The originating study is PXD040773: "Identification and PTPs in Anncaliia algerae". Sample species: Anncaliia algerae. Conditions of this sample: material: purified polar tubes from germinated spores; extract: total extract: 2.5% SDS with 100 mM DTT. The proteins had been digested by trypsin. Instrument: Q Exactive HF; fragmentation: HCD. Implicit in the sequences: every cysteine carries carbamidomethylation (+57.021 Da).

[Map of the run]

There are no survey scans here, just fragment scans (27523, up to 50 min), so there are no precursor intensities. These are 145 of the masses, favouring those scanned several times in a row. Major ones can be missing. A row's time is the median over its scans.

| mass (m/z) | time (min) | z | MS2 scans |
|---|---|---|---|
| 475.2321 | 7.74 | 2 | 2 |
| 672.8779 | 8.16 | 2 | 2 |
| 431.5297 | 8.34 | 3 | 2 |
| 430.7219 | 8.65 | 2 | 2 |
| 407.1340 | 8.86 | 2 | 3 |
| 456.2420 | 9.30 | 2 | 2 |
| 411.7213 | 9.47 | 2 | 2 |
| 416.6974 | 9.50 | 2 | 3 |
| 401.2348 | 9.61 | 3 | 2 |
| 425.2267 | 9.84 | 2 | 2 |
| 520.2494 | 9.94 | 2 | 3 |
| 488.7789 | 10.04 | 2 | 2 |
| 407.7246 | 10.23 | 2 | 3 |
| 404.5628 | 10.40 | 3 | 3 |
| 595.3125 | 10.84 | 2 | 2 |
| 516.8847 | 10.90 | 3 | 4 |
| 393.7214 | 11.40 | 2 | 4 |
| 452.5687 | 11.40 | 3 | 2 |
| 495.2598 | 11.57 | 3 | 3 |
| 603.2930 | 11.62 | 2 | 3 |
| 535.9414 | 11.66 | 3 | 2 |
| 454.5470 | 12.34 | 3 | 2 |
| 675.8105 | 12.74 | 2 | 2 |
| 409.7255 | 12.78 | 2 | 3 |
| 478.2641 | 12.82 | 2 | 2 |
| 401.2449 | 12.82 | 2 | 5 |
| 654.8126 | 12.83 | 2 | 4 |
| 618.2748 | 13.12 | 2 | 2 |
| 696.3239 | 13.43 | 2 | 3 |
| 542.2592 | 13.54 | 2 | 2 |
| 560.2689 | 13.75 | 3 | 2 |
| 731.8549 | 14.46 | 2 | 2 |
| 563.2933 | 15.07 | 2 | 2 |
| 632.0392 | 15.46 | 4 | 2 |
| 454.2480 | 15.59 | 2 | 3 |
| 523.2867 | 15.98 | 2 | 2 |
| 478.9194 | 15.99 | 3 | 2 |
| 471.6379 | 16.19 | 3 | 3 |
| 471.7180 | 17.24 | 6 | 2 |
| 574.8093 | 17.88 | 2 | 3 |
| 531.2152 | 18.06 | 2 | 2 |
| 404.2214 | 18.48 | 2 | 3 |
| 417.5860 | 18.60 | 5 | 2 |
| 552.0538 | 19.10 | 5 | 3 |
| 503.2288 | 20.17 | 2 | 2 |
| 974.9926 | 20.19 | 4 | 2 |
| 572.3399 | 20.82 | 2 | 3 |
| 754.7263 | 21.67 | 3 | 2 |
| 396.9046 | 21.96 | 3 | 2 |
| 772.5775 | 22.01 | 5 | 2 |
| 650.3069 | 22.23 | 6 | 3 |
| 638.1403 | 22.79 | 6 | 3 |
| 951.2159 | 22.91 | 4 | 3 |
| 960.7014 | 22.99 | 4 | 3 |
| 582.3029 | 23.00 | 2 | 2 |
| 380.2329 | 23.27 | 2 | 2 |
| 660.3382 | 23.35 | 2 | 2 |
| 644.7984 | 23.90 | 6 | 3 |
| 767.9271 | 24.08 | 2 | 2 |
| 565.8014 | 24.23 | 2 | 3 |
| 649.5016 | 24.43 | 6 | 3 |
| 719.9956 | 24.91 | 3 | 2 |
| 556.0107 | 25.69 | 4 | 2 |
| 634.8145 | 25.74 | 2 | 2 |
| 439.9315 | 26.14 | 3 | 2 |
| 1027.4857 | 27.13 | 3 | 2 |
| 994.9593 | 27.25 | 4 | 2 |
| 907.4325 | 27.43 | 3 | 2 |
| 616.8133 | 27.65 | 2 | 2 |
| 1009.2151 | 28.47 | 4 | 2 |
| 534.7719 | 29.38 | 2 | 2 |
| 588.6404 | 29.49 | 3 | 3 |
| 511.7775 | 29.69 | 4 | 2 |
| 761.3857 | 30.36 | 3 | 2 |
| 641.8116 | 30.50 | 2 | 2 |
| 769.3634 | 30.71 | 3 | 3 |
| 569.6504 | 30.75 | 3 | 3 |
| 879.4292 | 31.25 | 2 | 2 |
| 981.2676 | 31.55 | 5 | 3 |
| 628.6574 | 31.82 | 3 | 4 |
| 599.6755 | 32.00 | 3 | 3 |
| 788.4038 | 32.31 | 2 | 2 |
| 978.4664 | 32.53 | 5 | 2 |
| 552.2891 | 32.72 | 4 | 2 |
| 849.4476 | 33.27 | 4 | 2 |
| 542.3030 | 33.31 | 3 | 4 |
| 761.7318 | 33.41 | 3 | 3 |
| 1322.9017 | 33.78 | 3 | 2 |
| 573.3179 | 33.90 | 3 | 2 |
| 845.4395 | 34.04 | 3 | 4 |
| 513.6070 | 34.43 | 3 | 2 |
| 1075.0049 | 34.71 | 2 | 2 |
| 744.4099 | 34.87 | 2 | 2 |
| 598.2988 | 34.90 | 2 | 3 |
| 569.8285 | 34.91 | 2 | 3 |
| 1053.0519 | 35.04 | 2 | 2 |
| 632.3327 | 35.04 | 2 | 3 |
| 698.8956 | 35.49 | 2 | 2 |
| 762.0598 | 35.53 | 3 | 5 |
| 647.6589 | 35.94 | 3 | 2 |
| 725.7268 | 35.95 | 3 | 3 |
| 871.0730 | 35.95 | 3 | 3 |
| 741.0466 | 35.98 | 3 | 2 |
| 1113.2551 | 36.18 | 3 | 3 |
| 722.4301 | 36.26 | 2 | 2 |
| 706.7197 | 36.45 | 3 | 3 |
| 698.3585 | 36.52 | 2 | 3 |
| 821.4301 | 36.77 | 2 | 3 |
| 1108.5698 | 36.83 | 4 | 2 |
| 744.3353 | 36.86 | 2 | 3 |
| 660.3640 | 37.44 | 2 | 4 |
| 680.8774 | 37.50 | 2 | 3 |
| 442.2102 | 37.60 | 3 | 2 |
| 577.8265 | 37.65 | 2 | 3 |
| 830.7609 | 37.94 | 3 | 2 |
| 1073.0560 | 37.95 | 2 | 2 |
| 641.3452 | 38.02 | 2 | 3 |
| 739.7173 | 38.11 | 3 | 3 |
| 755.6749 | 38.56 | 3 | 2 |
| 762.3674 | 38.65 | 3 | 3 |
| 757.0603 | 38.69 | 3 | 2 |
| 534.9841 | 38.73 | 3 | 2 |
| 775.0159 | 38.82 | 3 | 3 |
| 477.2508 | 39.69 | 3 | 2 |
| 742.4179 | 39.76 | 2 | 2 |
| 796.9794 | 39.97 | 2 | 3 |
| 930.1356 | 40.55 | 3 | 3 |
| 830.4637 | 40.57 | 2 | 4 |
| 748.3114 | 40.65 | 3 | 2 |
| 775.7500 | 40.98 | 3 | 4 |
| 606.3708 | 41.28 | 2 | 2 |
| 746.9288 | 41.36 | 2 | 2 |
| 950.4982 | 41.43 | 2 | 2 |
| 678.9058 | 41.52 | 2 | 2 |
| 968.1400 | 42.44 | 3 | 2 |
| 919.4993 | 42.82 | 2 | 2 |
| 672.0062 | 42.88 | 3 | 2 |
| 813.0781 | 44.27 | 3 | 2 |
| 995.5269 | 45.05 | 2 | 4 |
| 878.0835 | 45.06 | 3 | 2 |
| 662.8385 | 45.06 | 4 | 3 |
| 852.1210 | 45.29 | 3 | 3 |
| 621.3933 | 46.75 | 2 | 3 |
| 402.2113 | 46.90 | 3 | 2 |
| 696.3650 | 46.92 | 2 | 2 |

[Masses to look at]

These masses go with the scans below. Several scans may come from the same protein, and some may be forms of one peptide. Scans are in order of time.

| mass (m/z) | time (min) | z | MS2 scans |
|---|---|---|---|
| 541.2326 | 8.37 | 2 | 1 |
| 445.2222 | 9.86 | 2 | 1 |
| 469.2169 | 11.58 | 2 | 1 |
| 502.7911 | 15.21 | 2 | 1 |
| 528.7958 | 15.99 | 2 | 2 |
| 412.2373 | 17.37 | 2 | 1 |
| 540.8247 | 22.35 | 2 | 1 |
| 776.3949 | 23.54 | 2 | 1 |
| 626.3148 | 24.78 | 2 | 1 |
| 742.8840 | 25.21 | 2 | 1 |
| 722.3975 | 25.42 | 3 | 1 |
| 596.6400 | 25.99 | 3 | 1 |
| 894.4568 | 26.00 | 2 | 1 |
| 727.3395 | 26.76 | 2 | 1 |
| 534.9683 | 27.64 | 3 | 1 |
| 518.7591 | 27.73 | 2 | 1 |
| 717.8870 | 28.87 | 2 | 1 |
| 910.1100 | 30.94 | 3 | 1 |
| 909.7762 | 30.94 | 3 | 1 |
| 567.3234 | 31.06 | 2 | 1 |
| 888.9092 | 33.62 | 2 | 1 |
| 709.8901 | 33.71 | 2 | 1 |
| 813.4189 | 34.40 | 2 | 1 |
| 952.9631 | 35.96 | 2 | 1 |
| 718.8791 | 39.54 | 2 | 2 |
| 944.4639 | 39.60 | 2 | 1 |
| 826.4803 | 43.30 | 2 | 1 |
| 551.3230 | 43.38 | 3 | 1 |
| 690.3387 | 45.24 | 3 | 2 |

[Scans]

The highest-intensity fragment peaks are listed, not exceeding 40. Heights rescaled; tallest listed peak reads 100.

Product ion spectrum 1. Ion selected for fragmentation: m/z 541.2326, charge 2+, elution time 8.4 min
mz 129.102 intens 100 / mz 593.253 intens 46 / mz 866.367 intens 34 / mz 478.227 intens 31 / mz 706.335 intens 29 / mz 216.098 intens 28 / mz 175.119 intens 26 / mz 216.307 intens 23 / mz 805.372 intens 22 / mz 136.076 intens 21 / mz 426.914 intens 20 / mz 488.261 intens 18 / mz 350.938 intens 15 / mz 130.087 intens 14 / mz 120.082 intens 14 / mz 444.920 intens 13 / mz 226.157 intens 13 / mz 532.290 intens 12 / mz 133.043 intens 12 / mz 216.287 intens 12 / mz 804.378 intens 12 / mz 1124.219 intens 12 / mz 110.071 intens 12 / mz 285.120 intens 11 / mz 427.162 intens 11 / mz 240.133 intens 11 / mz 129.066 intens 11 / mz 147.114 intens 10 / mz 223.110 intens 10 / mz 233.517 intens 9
Suggested sequence: TNCIDSTDR
Confidence: high, 99%
Alternatives: none close
Source protein: SAC domain-containing protein (H312_01770, A0A059F0J4)
Peak assignments:
  593.253 y5
  866.367 y7
  478.227 y4
  706.335 y6
  216.098 b2
  175.119 y1
  133.043 imm C(cam)

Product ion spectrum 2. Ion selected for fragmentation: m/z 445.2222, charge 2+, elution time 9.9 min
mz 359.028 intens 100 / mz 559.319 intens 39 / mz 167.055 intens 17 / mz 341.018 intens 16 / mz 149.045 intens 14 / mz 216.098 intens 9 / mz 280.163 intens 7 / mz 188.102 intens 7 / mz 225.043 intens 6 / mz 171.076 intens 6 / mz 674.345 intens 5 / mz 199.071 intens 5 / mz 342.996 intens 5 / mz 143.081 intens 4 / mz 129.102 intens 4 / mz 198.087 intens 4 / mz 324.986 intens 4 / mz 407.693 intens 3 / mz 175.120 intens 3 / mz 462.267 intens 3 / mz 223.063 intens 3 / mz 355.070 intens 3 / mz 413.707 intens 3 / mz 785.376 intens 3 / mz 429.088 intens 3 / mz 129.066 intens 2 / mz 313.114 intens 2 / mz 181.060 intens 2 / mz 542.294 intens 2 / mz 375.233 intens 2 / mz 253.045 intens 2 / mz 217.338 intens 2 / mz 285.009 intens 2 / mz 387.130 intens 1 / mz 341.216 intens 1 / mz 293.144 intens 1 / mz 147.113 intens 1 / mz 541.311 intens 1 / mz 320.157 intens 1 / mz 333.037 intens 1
Suggested sequence: NTDPSSLR
Confidence: high, 99%
Alternatives: none close
Source protein: Transitional endoplasmic reticulum ATPase (H312_01968, A0A059F104)
Peak assignments:
  559.319 y5
  216.098 b2
  280.163 y5^2
  188.102 a2
  674.345 y6
  199.071 b2-NH3
  198.087 b2-H2O
  175.120 y1
  462.267 y4
  313.114 b3-H2O
  542.294 y5-NH3
  375.233 y3
  541.311 y5-H2O

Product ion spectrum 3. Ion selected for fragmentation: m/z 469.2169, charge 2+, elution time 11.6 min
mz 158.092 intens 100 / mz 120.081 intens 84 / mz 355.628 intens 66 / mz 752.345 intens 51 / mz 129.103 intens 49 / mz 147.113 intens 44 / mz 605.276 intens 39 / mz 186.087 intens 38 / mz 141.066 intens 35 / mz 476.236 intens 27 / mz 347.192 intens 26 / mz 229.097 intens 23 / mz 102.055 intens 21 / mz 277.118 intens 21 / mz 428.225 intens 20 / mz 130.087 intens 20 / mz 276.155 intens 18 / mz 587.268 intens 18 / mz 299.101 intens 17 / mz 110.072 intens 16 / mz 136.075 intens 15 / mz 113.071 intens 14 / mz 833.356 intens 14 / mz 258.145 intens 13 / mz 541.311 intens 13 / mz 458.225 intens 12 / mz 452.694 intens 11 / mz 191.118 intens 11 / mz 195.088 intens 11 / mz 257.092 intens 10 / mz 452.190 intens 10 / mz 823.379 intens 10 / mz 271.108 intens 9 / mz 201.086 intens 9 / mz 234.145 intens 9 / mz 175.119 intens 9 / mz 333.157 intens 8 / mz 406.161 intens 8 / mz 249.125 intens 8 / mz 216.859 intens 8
Suggested sequence: NAFEEAEK
Confidence: high, 99%
Alternatives: none close
Source protein: Transitional endoplasmic reticulum ATPase (H312_01968, A0A059F104)
Peak assignments:
  158.092 a2
  120.081 imm F
  752.345 y6
  129.103 y1-H2O
  147.113 y1
  605.276 y5
  186.087 b2
  476.236 y4
  347.192 y3
  102.055 imm E
  277.118 int FE
  130.087 y1-NH3
  276.155 y2
  587.268 y5-H2O
  258.145 y2-H2O
  458.225 y4-H2O
  823.379 y7
  201.086 int EA
  333.157 b3
  406.161 int FEE
  249.125 int FE-CO

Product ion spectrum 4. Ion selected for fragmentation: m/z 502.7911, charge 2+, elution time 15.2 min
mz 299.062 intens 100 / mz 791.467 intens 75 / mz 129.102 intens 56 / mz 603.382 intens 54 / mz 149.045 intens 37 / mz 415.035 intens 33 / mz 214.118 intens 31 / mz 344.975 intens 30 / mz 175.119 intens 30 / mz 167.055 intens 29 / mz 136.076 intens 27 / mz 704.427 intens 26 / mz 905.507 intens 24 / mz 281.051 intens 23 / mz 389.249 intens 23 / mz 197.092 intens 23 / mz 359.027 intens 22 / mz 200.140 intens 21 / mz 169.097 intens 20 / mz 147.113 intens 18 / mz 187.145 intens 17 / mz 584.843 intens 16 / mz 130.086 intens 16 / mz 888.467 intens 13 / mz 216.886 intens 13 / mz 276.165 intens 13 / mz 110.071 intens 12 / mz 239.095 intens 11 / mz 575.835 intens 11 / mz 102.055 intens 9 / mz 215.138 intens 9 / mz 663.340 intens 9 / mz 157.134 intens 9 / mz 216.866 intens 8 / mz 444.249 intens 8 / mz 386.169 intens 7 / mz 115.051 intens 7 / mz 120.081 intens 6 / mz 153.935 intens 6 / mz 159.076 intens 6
Suggested sequence: VNSTTILTR
Confidence: high, 99%
Alternatives: none close
Source protein: Transitional endoplasmic reticulum ATPase (H312_01968, A0A059F104)
Peak assignments:
  791.467 y7
  603.382 y5
  214.118 b2
  175.119 y1
  704.427 y6
  905.507 y8
  389.249 y3
  197.092 b2-NH3
  888.467 y8-NH3
  276.165 y2
  444.249 y8-H2O^2

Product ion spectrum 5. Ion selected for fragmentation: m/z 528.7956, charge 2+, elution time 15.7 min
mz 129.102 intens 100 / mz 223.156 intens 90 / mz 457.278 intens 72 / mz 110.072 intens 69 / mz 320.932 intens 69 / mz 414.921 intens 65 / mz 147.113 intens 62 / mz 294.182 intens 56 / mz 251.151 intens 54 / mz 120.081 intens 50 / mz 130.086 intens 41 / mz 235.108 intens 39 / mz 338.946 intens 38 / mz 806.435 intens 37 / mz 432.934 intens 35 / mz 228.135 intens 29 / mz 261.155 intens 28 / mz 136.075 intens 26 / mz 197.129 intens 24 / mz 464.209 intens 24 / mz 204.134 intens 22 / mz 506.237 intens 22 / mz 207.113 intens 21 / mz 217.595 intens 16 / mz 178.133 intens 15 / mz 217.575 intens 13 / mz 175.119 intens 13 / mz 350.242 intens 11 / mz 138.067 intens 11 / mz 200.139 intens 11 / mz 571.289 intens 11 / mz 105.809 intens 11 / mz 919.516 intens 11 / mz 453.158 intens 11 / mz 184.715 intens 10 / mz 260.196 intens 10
Suggested sequence: HIYSVPVGGK
Confidence: high, 99%
Alternatives: none close
Source protein: Transitional endoplasmic reticulum ATPase (H312_01968, A0A059F104)
Peak assignments:
  129.102 y1-H2O
  223.156 a2
  457.278 y5
  110.072 imm H
  147.113 y1
  251.151 b2
  130.086 y1-NH3
  806.435 y8
  261.155 y3
  136.075 imm Y
  197.129 int VP
  204.134 y2
  919.516 y9

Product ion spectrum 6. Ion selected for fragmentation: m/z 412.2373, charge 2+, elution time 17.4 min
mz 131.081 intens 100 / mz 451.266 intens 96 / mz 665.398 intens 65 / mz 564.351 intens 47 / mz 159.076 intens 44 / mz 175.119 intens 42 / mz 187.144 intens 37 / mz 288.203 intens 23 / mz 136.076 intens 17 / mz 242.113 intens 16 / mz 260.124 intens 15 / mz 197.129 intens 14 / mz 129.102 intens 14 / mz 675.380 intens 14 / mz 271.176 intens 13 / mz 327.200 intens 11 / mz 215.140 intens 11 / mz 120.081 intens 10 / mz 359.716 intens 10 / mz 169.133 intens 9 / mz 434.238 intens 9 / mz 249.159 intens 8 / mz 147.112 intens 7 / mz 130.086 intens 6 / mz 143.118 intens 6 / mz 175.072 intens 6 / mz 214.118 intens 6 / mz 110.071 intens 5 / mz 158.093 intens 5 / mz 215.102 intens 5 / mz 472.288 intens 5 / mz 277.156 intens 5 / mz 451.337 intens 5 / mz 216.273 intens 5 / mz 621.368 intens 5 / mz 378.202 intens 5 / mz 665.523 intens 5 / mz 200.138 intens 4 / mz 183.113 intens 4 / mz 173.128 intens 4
Suggested sequence: SATLYLR
Confidence: high, 99%
Alternatives: none close
Source protein: Ribosomal protein L15 (H312_01557, A0A059F1H3)
Peak assignments:
  131.081 a2
  451.266 y3
  665.398 y5
  564.351 y4
  159.076 b2
  175.119 y1
  187.144 int TL-CO
  288.203 y2
  136.076 imm Y
  242.113 b3-H2O
  260.124 b3
  197.129 int TL-H2O
  271.176 y2-NH3
  215.140 int TL
  359.716 y6-H2O^2
  434.238 y3-NH3
  249.159 int LY-CO
  158.093 y1-NH3
  277.156 int LY
  378.202 int TLY

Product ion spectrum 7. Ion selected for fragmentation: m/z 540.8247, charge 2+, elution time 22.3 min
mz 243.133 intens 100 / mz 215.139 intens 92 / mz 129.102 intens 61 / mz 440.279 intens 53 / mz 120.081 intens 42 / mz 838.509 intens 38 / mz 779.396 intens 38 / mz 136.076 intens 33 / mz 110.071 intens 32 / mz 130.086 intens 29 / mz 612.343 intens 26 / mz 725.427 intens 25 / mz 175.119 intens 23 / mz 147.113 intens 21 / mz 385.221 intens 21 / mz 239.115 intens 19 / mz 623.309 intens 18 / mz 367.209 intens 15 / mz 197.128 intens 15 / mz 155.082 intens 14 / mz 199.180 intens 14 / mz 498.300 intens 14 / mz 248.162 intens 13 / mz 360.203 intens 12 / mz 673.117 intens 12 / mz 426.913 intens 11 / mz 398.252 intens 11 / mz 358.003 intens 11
Suggested sequence: LEILNIHTK
Confidence: high, 99%
Alternatives: none close
Source protein: Transitional endoplasmic reticulum ATPase (H312_01968, A0A059F104)
Peak assignments:
  243.133 b2
  215.139 a2
  129.102 y1-H2O
  838.509 y7
  110.071 imm H
  130.086 y1-NH3
  612.343 y5
  725.427 y6
  147.113 y1
  385.221 y3
  239.115 int HT
  367.209 y3-H2O
  498.300 y4
  248.162 y2

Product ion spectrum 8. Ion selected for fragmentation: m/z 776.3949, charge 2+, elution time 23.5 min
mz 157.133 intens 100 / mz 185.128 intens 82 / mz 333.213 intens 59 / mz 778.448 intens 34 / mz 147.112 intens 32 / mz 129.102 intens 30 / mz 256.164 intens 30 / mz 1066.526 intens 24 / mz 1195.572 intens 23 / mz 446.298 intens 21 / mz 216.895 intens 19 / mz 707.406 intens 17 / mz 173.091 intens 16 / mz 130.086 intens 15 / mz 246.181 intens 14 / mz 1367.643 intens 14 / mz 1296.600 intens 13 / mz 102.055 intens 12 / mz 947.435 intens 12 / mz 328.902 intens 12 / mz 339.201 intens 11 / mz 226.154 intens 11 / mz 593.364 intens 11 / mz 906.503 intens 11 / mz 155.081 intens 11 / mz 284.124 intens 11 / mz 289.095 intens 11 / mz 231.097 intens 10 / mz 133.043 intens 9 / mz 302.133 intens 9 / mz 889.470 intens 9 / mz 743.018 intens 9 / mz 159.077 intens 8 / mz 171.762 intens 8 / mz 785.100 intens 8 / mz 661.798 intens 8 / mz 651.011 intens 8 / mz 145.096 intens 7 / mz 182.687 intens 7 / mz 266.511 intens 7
Suggested sequence: AIATECQANFISVK
Confidence: high, 99%
Alternatives: none close
Source protein: Transitional endoplasmic reticulum ATPase (H312_01968, A0A059F104)
Peak assignments:
  157.133 a2
  185.128 b2
  333.213 y3
  778.448 y7
  147.112 y1
  129.102 y1-H2O
  256.164 b3
  1066.526 y9
  1195.572 y10
  446.298 y4
  707.406 y6
  173.091 int AT
  130.086 y1-NH3
  246.181 y2
  1367.643 y12
  102.055 imm E
  339.201 b4-H2O
  593.364 y5
  906.503 y8
  155.081 int AT-H2O
  284.124 int ATE-H2O
  289.095 int CQ
  231.097 int TE
  133.043 imm C(cam)
  302.133 int ATE
  889.470 y8-NH3
  145.096 int AT-CO

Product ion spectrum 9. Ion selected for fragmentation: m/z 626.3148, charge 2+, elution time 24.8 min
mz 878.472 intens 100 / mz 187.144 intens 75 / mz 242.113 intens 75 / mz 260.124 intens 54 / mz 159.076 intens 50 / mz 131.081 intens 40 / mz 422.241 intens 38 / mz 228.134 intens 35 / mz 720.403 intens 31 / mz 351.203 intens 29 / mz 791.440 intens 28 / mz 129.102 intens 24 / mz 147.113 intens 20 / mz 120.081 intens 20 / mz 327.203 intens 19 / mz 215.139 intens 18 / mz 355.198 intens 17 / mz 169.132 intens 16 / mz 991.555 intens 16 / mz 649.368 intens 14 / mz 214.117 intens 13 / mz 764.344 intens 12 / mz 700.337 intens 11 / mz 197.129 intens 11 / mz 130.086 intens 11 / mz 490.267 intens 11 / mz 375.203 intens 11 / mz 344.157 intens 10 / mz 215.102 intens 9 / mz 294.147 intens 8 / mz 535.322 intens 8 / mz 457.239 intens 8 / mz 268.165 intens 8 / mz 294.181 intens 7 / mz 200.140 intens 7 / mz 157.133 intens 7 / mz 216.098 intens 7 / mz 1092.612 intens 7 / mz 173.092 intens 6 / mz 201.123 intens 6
Suggested sequence: INFICNPVM[+15.9949]K
Confidence: fairly high, 90%
Alternatives: none close
Source protein: Ribosomal protein L15 (H312_01557, A0A059F1H3)
Peak assignments:
  228.134 b2
  129.102 y1-H2O
  147.113 y1
  120.081 imm F
  764.344 y6
  130.086 y1-NH3
  490.267 y4
  375.203 b3
  294.147 y2
  200.140 a2
Probably mixed in: SATISAANIAGFK/2 at m/z 625.84, with b2 159.076, b3 260.124, y2 294.181, y3 351.203, y4 422.241, y5 535.322, y6 649.368, y7 720.403, y8 791.440, y9 878.472, y10 991.555

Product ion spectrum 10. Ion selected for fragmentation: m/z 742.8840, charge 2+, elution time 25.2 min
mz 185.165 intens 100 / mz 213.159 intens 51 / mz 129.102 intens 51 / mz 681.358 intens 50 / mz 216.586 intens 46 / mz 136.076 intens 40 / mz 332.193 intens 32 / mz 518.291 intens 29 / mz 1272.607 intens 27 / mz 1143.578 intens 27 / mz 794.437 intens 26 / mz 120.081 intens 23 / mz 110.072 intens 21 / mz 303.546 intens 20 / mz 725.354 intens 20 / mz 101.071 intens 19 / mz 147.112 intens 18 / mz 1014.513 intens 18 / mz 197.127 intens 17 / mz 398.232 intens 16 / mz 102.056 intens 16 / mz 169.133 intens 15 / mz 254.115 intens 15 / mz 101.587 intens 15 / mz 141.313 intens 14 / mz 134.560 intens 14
Suggested sequence: LVEEGYLYSVNAK
Confidence: high, 99%
Alternatives: none close
Source protein: Uncharacterized protein (H312_02903, A0A059EXQ4)
Peak assignments:
  185.165 a2
  213.159 b2
  129.102 y1-H2O
  681.358 y6
  136.076 imm Y
  332.193 y3
  518.291 y5
  1272.607 y11
  794.437 y7
  147.112 y1
  102.056 imm E

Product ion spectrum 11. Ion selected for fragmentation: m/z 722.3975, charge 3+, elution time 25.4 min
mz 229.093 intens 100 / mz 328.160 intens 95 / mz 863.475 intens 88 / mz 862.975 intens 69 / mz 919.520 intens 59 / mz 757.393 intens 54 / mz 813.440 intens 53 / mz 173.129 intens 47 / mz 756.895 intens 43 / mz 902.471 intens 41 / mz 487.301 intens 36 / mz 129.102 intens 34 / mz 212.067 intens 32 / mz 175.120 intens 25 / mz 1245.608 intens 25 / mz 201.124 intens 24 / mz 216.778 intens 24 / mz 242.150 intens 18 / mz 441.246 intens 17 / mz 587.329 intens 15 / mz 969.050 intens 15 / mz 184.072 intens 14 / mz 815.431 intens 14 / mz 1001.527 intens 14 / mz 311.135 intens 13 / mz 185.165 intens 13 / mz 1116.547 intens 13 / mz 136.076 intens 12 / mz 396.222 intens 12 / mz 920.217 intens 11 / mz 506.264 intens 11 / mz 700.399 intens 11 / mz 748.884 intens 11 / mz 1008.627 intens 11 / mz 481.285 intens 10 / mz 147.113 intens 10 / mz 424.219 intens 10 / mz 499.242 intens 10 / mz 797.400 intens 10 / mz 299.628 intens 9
Suggested sequence: NNVIVIGATNRPNSIDQALR
Confidence: fairly high, 90%
Alternatives: none close
Source protein: Transitional endoplasmic reticulum ATPase (H312_01968, A0A059F104)
Peak assignments:
  229.093 b2
  328.160 b3
  863.475 y16^2 isotope
  862.975 y16^2
  919.520 y17^2
  757.393 y14^2 isotope
  813.440 y15^2
  173.129 int SI-CO
  756.895 y14^2
  487.301 y4
  212.067 b2-NH3
  175.120 y1
  201.124 int SI
  242.150 int IGA
  441.246 b4
  969.050 y18^2
  311.135 b3-NH3
  424.219 b4-NH3

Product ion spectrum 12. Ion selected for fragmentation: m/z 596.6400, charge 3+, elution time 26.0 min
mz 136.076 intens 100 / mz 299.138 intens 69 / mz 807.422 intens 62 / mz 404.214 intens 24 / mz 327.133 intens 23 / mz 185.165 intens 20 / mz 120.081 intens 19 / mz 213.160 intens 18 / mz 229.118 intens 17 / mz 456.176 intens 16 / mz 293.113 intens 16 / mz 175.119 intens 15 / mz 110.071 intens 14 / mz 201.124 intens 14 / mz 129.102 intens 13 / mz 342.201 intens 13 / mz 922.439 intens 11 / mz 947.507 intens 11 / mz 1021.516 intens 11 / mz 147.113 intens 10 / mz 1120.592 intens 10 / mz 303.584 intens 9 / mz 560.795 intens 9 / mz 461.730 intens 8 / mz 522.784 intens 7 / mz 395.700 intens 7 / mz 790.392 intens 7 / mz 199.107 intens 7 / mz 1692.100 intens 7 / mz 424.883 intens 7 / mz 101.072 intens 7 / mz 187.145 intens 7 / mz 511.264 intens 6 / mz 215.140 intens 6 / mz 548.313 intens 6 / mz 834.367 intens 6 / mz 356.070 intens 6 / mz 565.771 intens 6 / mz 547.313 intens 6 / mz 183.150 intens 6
Suggested sequence: YYEVIVVDPNHNGIR
Confidence: high, 99%
Alternatives: none close
Source protein: Ribosomal protein L15 (H312_01557, A0A059F1H3)
Peak assignments:
  136.076 imm Y
  299.138 a2
  807.422 y7
  404.214 y7^2
  327.133 b2
  185.165 int VI-CO
  213.160 int VI
  229.118 int EV
  456.176 b3
  293.113 int YE
  175.119 y1
  110.071 imm H
  201.124 int EV-CO
  342.201 int EVI
  922.439 y8
  1021.516 y9
  1120.592 y10
  560.795 y10^2
  461.730 y8^2
  395.700 y7-NH3^2
  790.392 y7-NH3
  511.264 y9^2

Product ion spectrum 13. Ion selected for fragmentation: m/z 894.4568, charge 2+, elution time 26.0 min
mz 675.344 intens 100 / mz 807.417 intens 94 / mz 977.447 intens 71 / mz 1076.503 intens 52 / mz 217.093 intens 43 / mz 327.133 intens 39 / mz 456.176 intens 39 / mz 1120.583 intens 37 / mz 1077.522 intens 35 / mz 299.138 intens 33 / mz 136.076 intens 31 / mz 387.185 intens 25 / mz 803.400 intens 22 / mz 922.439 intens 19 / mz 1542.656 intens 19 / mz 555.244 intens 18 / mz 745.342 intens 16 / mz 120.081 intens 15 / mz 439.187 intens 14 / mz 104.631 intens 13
The same neutral mass as scan 12, in a different charge state and at about the same time. Shared peaks include scan 12's b2, b3, y7, y8 and y10.
Suggested sequence: YYEVIVVDPNHNGIR
Confidence: fairly high, 90%
Alternatives: none close
Source protein: Ribosomal protein L15 (H312_01557, A0A059F1H3)
Peak assignments:
  807.417 y7
  327.133 b2
  456.176 b3
  1120.583 y10
  299.138 a2
  136.076 imm Y
  922.439 y8
  555.244 b4

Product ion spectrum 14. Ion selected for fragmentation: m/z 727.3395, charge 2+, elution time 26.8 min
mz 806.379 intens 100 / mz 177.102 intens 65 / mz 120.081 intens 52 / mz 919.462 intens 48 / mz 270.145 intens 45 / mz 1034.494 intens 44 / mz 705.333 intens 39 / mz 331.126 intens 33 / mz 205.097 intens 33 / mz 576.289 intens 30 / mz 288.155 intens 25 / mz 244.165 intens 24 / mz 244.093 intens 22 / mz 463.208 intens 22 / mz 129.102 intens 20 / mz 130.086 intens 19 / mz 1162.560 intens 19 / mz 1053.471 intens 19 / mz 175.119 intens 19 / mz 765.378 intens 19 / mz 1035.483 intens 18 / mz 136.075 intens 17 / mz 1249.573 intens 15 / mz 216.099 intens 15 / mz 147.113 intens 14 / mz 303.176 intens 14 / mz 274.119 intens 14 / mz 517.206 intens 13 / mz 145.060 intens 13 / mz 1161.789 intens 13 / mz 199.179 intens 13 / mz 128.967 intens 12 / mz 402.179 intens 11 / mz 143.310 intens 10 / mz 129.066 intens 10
Suggested sequence: GFSGADITELCQR
Confidence: fairly high, 90%
Alternatives: GFSGADLTEICQR [very low, 5%]
Source protein: Transitional endoplasmic reticulum ATPase (H312_01968, A0A059F104)
Peak assignments (first sequence):
  806.379 y6
  177.102 a2
  120.081 imm F
  919.462 y7
  1034.494 y8
  705.333 y5
  331.126 int SGAD
  205.097 b2
  576.289 y4
  244.093 int GAD
  463.208 y3
  1162.560 y10
  175.119 y1
  1249.573 y11
  216.099 int SGA
  303.176 y2
  274.119 b3-H2O
  517.206 b6-H2O
  145.060 int SG
  402.179 b5-H2O
  129.066 int GA

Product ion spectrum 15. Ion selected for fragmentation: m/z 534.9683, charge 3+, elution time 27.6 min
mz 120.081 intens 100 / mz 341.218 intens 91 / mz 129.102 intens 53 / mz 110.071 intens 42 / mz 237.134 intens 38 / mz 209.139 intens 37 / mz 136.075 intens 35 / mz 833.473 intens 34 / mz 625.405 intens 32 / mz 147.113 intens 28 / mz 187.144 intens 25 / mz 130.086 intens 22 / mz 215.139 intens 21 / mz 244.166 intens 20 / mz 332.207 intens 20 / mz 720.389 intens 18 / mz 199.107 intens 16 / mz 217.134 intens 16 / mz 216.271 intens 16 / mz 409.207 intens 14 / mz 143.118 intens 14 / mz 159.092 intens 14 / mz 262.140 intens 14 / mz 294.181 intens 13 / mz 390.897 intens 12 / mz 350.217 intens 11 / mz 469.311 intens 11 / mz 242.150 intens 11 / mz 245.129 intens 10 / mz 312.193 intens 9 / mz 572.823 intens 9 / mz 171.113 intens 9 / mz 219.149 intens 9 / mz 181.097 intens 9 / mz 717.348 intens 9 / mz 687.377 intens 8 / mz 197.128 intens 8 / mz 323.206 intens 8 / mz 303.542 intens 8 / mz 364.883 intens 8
Suggested sequence: FPTLYENLGVKPPK
Confidence: high, 99%
Alternatives: none close
Source protein: Transitional endoplasmic reticulum ATPase (H312_01968, A0A059F104)
Peak assignments:
  120.081 imm F
  341.218 y3
  129.102 y1-H2O
  136.075 imm Y
  625.405 y6
  147.113 y1
  187.144 int TL-CO
  130.086 y1-NH3
  215.139 int TL
  244.166 y2
  720.389 b13-NH3^2
  199.107 int PT
  217.134 a2
  294.181 int PTL-H2O
  469.311 y4
  245.129 b2
  312.193 int PTL
  572.823 y10^2
  171.113 y3^2
  181.097 int PT-H2O
  197.128 int TL-H2O
  323.206 y3-H2O

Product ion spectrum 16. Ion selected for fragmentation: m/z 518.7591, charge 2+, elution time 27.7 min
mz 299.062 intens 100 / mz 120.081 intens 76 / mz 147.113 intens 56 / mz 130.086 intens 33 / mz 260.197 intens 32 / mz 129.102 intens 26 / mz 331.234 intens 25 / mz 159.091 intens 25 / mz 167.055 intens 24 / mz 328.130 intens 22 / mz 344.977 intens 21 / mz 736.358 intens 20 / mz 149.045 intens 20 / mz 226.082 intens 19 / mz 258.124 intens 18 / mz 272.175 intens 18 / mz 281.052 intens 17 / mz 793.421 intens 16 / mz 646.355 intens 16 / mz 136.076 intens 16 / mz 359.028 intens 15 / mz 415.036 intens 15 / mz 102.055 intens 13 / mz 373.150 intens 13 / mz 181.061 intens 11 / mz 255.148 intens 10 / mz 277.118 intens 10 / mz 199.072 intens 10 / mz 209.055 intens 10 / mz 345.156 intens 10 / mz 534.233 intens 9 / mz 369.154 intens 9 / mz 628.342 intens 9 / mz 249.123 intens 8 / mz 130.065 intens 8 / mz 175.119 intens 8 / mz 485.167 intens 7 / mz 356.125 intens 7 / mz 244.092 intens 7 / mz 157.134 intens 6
Suggested sequence: ENFEWAIK
Confidence: fairly high, 90%
Alternatives: none close
Source protein: Transitional endoplasmic reticulum ATPase (H312_01968, A0A059F104)
Peak assignments:
  120.081 imm F
  147.113 y1
  130.086 y1-NH3
  260.197 y2
  129.102 y1-H2O
  331.234 y3
  159.091 imm W
  226.082 b2-H2O
  258.124 int WA
  793.421 y6
  646.355 y5
  102.055 a1
  373.150 b3-H2O
  277.118 int FE
  534.233 int FEWA
  628.342 y5-H2O
  249.123 int FE-CO
  244.092 b2

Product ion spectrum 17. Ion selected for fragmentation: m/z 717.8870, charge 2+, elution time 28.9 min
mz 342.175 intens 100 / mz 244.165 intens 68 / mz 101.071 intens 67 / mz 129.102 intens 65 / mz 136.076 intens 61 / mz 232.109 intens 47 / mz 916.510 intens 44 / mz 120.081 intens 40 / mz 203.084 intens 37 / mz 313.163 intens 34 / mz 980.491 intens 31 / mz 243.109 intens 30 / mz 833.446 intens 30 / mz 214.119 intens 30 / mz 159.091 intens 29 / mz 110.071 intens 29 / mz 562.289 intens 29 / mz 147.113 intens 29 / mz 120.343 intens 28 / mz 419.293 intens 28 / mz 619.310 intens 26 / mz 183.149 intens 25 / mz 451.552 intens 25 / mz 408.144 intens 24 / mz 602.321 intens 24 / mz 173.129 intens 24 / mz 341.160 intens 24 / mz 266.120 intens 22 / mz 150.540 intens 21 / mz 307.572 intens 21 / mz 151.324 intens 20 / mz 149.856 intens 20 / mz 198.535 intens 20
Suggested sequence: VNQIFTLEM[+15.9949]VPK
Confidence: high, 99%
Alternatives: none close
Source protein: Uncharacterized protein (H312_02903, A0A059EXQ4)
Peak assignments:
  342.175 b3
  244.165 y2
  101.071 imm Q
  129.102 y1-H2O
  916.510 y8-CH4SO
  120.081 imm F
  833.446 y7
  214.119 b2
  147.113 y1
  619.310 y5
  602.321 b5

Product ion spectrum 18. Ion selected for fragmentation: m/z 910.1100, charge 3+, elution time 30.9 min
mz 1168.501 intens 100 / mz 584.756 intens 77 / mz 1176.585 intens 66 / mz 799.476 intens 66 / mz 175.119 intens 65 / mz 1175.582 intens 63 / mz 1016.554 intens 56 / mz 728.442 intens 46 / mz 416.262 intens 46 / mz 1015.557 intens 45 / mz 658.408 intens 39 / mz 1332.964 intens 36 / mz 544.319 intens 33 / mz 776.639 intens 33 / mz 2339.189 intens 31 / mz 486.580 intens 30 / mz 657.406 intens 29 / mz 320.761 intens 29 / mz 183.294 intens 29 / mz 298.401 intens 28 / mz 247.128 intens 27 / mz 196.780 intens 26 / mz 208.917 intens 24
Suggested sequence: VAAETHGCVGADIASLCTDAALQQIR as its M+1 isotope
Confidence: fairly high, 90%
Alternatives: none close
Source protein: Transitional endoplasmic reticulum ATPase (H312_01968, A0A059F104)
Peak assignments:
  1168.501 b12
  584.756 b12^2
  1176.585 y10 isotope
  799.476 y7
  175.119 y1
  1175.582 y10
  1016.554 y9 isotope
  728.442 y6
  416.262 y3
  1015.557 y9
  658.408 y5 isotope
  544.319 y4
  657.406 y5

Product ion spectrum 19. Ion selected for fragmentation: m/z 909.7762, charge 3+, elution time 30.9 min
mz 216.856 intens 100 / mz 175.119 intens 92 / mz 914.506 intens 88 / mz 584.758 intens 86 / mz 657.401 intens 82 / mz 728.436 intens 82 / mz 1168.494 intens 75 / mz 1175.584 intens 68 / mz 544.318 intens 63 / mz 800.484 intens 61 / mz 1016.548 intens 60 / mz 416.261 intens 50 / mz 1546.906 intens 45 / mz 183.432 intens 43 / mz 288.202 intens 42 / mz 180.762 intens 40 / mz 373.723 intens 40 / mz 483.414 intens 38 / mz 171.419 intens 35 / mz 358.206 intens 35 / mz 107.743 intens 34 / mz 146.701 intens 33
Suggested sequence: VAAETHGCVGADIASLCTDAALQQIR
Confidence: fairly high, 90%
Alternatives: none close
Source protein: Transitional endoplasmic reticulum ATPase (H312_01968, A0A059F104)
Peak assignments:
  175.119 y1
  914.506 y8
  584.758 b12^2
  657.401 y5
  728.436 y6
  1168.494 b12
  1175.584 y10
  544.318 y4
  416.261 y3
  288.202 y2

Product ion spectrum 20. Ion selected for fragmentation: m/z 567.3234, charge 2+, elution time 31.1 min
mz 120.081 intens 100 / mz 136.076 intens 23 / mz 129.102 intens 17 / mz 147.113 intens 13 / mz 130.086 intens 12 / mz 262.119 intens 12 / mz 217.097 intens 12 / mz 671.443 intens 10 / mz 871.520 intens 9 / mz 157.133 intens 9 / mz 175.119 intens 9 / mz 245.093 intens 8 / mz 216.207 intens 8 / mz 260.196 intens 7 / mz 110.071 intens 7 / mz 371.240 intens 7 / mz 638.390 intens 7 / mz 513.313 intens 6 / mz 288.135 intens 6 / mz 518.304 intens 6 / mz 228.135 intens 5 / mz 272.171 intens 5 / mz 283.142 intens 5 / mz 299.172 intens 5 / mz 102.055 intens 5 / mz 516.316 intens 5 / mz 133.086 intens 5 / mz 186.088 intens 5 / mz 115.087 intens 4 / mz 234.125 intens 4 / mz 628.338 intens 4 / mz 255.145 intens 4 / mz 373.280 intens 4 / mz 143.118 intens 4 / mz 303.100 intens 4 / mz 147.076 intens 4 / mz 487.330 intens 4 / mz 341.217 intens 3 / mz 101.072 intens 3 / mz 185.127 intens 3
Suggested sequence: FNAEALNLLK as its M+1 isotope
Confidence: high, 99%
Alternatives: none close
Source protein: DNA sliding clamp PCNA (H312_00918, A0A059F3P3)
Peak assignments:
  120.081 imm F
  129.102 y1-H2O
  147.113 y1
  130.086 y1-NH3
  262.119 b2
  671.443 y6
  871.520 y8
  157.133 int AL-CO
  245.093 b2-NH3
  260.196 y2
  228.135 int LN
  299.172 int ALN
  102.055 imm E
  186.088 int NA
  234.125 a2
  373.280 y3
  487.330 y4
  341.217 int LNL
  185.127 int AL

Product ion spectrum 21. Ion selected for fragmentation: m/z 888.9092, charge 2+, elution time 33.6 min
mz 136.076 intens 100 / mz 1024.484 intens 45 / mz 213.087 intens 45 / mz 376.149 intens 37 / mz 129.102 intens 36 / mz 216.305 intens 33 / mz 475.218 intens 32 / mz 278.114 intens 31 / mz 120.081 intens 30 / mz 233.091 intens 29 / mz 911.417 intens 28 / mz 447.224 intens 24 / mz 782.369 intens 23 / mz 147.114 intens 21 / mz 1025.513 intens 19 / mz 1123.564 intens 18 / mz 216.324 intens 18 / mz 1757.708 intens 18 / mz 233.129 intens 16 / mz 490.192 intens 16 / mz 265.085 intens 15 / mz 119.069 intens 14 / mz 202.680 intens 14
Suggested sequence: YNPDYVIEEASNSFK as its M+1 isotope
Confidence: high, 99%
Alternatives: none close
Source protein: SAC domain-containing protein (H312_01770, A0A059F0J4)
Peak assignments:
  136.076 imm Y
  1024.484 y9
  213.087 int PD
  376.149 int PDY
  129.102 y1-H2O
  475.218 int PDYV
  278.114 b2
  120.081 imm F
  911.417 y8
  782.369 y7
  147.114 y1
  1123.564 y10
  490.192 b4

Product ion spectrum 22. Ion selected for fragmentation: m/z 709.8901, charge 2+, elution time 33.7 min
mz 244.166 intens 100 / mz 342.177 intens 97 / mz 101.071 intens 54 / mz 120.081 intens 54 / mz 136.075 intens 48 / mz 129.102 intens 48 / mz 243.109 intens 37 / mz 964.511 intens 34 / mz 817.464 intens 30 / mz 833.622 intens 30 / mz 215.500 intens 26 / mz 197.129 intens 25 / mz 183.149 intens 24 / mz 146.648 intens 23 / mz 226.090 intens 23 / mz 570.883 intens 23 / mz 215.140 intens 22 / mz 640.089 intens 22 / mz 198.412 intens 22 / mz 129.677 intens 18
Compared with scan 17, this peptide measures about 15.99 Da lighter. Shared peaks include scan 17's b3 and y2. Shifted by that mass: scan 17's y7 to 817.464.
Suggested sequence: VNQIFTLEMVPK
Confidence: fairly high, 90%
Alternatives: none close
Source protein: Uncharacterized protein (H312_02903, A0A059EXQ4)
Peak assignments:
  244.166 y2
  342.177 b3
  101.071 imm Q
  120.081 imm F
  129.102 y1-H2O
  243.109 int NQ
  964.511 y8
  817.464 y7
  197.129 int VP
  215.140 int TL

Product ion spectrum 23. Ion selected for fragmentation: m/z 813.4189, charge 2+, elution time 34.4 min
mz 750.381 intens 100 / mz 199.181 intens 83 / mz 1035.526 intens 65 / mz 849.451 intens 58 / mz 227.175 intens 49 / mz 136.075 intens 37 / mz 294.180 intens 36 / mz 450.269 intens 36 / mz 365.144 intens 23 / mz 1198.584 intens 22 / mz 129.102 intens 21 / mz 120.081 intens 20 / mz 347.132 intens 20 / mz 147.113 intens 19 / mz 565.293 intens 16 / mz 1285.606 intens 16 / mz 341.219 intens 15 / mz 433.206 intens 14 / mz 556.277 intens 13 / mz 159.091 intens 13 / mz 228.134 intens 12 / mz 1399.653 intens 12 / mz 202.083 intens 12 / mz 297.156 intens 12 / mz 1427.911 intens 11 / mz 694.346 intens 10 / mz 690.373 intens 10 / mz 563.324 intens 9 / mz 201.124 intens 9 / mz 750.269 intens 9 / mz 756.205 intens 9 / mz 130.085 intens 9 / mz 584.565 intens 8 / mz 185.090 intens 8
Suggested sequence: ILNSYWVGQDGVFK
Confidence: high, 99%
Alternatives: none close
Source protein: Ribosomal protein L15 (H312_01557, A0A059F1H3)
Peak assignments:
  750.381 y7
  199.181 a2
  1035.526 y9
  849.451 y8
  227.175 b2
  136.075 imm Y
  294.180 y2
  450.269 y4
  365.144 int NSY
  1198.584 y10
  129.102 y1-H2O
  120.081 imm F
  347.132 int NSY-H2O
  147.113 y1
  565.293 y5
  1285.606 y11
  341.219 b3
  159.091 imm W
  228.134 int LN
  1399.653 y12
  202.083 int NS
  130.085 y1-NH3

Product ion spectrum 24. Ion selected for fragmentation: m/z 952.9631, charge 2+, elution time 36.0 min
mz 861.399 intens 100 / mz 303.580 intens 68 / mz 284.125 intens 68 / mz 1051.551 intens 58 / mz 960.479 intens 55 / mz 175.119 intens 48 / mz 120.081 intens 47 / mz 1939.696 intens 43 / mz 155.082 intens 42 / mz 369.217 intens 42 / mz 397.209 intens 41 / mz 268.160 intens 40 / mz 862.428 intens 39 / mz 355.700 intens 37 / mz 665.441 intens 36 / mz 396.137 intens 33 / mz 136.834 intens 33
Suggested sequence: GPELLTM[+15.9949]WVGESEANVR as its M+1 isotope
Confidence: fairly high, 90%
Alternatives: none close
Source protein: Transitional endoplasmic reticulum ATPase (H312_01968, A0A059F104)
Peak assignments:
  861.399 y8
  284.125 b3
  960.479 y9
  175.119 y1
  155.082 b2
  369.217 a4
  397.209 b4

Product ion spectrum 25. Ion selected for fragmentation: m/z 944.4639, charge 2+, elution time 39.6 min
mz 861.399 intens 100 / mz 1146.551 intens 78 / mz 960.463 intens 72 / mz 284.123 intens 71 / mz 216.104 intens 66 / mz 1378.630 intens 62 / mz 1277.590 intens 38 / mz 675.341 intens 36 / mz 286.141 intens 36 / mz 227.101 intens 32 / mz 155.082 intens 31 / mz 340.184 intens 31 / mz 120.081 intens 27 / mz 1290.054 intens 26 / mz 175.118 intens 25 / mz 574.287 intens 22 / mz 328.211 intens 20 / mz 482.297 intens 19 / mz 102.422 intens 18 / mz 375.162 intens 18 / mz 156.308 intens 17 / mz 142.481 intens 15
Suggested sequence: GPELLTMWVGESEANVR
Confidence: high, 99%
Alternatives: none close
Source protein: Transitional endoplasmic reticulum ATPase (H312_01968, A0A059F104)
Peak assignments:
  861.399 y8
  1146.551 y10
  960.463 y9
  284.123 b3
  1378.630 y12
  1277.590 y11
  675.341 y6
  286.141 int VGE
  227.101 int PE
  155.082 b2
  340.184 int PEL
  175.118 y1

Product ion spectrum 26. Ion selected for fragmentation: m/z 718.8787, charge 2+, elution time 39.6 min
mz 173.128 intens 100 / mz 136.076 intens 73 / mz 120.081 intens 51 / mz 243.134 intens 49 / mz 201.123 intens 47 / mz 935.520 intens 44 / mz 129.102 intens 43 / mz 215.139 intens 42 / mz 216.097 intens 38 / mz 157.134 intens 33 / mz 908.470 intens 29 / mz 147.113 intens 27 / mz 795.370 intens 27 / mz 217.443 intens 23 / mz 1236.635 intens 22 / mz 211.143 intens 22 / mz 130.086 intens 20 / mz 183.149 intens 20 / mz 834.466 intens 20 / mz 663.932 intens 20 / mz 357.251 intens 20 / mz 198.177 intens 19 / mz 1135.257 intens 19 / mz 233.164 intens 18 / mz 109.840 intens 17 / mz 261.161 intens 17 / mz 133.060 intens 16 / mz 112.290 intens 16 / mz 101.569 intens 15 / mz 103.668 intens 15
Suggested sequence: TVSQLLTLMDGMK
Confidence: fairly high, 90%
Alternatives: none close
Source protein: Transitional endoplasmic reticulum ATPase (H312_01968, A0A059F104)
Peak assignments:
  173.128 a2
  201.123 b2
  129.102 y1-H2O
  908.470 y8
  147.113 y1
  795.370 y7
  1236.635 y11
  130.086 y1-NH3

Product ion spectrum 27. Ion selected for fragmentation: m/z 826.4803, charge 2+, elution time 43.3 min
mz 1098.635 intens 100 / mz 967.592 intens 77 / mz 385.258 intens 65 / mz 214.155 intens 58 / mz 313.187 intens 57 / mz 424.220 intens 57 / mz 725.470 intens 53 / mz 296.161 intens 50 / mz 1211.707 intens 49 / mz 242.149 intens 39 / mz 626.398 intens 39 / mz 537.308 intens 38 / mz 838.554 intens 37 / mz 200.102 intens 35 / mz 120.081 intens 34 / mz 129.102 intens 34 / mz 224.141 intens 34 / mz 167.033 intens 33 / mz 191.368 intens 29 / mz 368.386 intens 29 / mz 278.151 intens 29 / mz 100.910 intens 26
Suggested sequence: QLAQIMELVQLPLR
Confidence: high, 99%
Alternatives: none close
Source protein: Transitional endoplasmic reticulum ATPase (H312_01968, A0A059F104)
Peak assignments:
  1098.635 y9
  967.592 y8
  385.258 y3
  214.155 a2
  313.187 b3
  424.220 b4-NH3
  725.470 y6
  296.161 b3-NH3
  1211.707 y10
  242.149 b2
  626.398 y5
  537.308 b5-NH3
  838.554 y7
  200.102 int AQ
  224.141 b2-H2O

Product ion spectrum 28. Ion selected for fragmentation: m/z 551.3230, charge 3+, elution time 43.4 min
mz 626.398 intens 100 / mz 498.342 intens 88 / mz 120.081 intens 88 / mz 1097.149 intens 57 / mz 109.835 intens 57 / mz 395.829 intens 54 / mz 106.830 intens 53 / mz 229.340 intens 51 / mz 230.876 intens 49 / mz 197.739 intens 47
Suggested sequence: QLAQIMELVQLPLR
Confidence: low, 60%
Alternatives: other [low, 40%]
Source protein: Transitional endoplasmic reticulum ATPase (H312_01968, A0A059F104), if the peptide is right
Peak assignments:
  626.398 y5
  498.342 y4

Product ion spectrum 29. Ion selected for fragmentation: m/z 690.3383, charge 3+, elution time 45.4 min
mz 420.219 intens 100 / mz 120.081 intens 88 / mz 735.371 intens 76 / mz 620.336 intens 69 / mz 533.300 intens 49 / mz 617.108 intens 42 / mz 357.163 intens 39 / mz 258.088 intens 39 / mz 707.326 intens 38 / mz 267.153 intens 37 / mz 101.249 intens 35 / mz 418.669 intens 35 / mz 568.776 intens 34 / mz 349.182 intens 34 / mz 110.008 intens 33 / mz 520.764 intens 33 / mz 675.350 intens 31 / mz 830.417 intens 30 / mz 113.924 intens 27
Suggested sequence: AAAPCVLFFDELDSIASSR
Confidence: fairly high, 90%
Alternatives: none close
Source protein: Transitional endoplasmic reticulum ATPase (H312_01968, A0A059F104)
Peak assignments:
  420.219 y4
  120.081 imm F
  735.371 y7
  620.336 y6
  533.300 y5
  258.088 int PC
  267.153 y5^2
  349.182 y3
  830.417 b8

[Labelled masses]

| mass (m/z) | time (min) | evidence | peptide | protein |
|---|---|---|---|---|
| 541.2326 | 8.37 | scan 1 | TNCIDSTDR | SAC domain-containing protein (A0A059F0J4) |
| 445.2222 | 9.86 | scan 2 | NTDPSSLR | Transitional endoplasmic reticulum ATPase (A0A059F104) |
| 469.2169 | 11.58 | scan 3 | NAFEEAEK | Transitional endoplasmic reticulum ATPase (A0A059F104) |
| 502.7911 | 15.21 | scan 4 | VNSTTILTR | Transitional endoplasmic reticulum ATPase (A0A059F104) |
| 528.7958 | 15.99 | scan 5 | HIYSVPVGGK | Transitional endoplasmic reticulum ATPase (A0A059F104) |
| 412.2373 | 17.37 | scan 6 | SATLYLR | Ribosomal protein L15 (A0A059F1H3) |
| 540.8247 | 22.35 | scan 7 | LEILNIHTK | Transitional endoplasmic reticulum ATPase (A0A059F104) |
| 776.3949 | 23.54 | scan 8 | AIATECQANFISVK | Transitional endoplasmic reticulum ATPase (A0A059F104) |
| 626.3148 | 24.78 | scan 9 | INFICNPVM[+15.9949]K | Ribosomal protein L15 (A0A059F1H3) |
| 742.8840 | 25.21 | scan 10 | LVEEGYLYSVNAK | Uncharacterized protein (A0A059EXQ4) |
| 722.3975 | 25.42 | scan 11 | NNVIVIGATNRPNSIDQALR | Transitional endoplasmic reticulum ATPase (A0A059F104) |
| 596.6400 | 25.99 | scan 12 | YYEVIVVDPNHNGIR | Ribosomal protein L15 (A0A059F1H3) |
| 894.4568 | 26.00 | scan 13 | YYEVIVVDPNHNGIR | Ribosomal protein L15 (A0A059F1H3) |
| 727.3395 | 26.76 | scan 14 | GFSGADITELCQR | Transitional endoplasmic reticulum ATPase (A0A059F104) |
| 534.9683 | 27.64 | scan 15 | FPTLYENLGVKPPK | Transitional endoplasmic reticulum ATPase (A0A059F104) |
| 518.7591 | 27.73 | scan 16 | ENFEWAIK | Transitional endoplasmic reticulum ATPase (A0A059F104) |
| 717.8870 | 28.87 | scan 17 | VNQIFTLEM[+15.9949]VPK | Uncharacterized protein (A0A059EXQ4) |
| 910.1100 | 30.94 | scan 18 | VAAETHGCVGADIASLCTDAALQQIR as its M+1 isotope | Transitional endoplasmic reticulum ATPase (A0A059F104) |
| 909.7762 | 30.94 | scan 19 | VAAETHGCVGADIASLCTDAALQQIR | Transitional endoplasmic reticulum ATPase (A0A059F104) |
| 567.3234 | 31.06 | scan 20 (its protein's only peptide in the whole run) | FNAEALNLLK as its M+1 isotope | DNA sliding clamp PCNA (A0A059F3P3) (rests on one peptide) |
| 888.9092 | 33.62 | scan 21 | YNPDYVIEEASNSFK as its M+1 isotope | SAC domain-containing protein (A0A059F0J4) |
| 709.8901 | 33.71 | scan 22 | VNQIFTLEMVPK | Uncharacterized protein (A0A059EXQ4) |
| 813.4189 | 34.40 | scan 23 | ILNSYWVGQDGVFK | Ribosomal protein L15 (A0A059F1H3) |
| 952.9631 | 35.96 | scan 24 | GPELLTM[+15.9949]WVGESEANVR as its M+1 isotope | Transitional endoplasmic reticulum ATPase (A0A059F104) |
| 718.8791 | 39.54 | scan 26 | TVSQLLTLMDGMK | Transitional endoplasmic reticulum ATPase (A0A059F104) |
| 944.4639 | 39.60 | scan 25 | GPELLTMWVGESEANVR | Transitional endoplasmic reticulum ATPase (A0A059F104) |
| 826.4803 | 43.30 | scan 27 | QLAQIMELVQLPLR | Transitional endoplasmic reticulum ATPase (A0A059F104) |
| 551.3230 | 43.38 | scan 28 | QLAQIMELVQLPLR (uncertain) | Transitional endoplasmic reticulum ATPase (A0A059F104), if the peptide is right |
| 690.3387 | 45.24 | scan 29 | AAAPCVLFFDELDSIASSR | Transitional endoplasmic reticulum ATPase (A0A059F104) |

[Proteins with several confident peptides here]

- Scans 1 and 21: 2 peptides of SAC domain-containing protein (H312_01770, A0A059F0J4). These scans cover residues 247-261 and 350-358 of its 527 residues.
- Scans 2, 3, 4, 5, 7, 8, 11, 14, 15, 16, 18, 19, 24, 25, 26, 27 and 29: 15 peptides of Transitional endoplasmic reticulum ATPase (H312_01968, A0A059F104). These scans cover residues 149-158, 186-194, 215-242, 291-298, 327-339, 342-361, 381-389, 402-427, 453-468, 533-563, 571-589 and 683-695 of its 768 residues. Scan 28 may belong here too.
- Scans 6, 9, 12, 13 and 23: 4 peptides of Ribosomal protein L15 (H312_01557, A0A059F1H3). These scans cover residues 2-8, 115-143 and 148-157 of its 204 residues.
- Scans 10, 17 and 22: 2 peptides of Uncharacterized protein (H312_02903, A0A059EXQ4). These scans cover residues 11-23 and 94-105 of its 254 residues.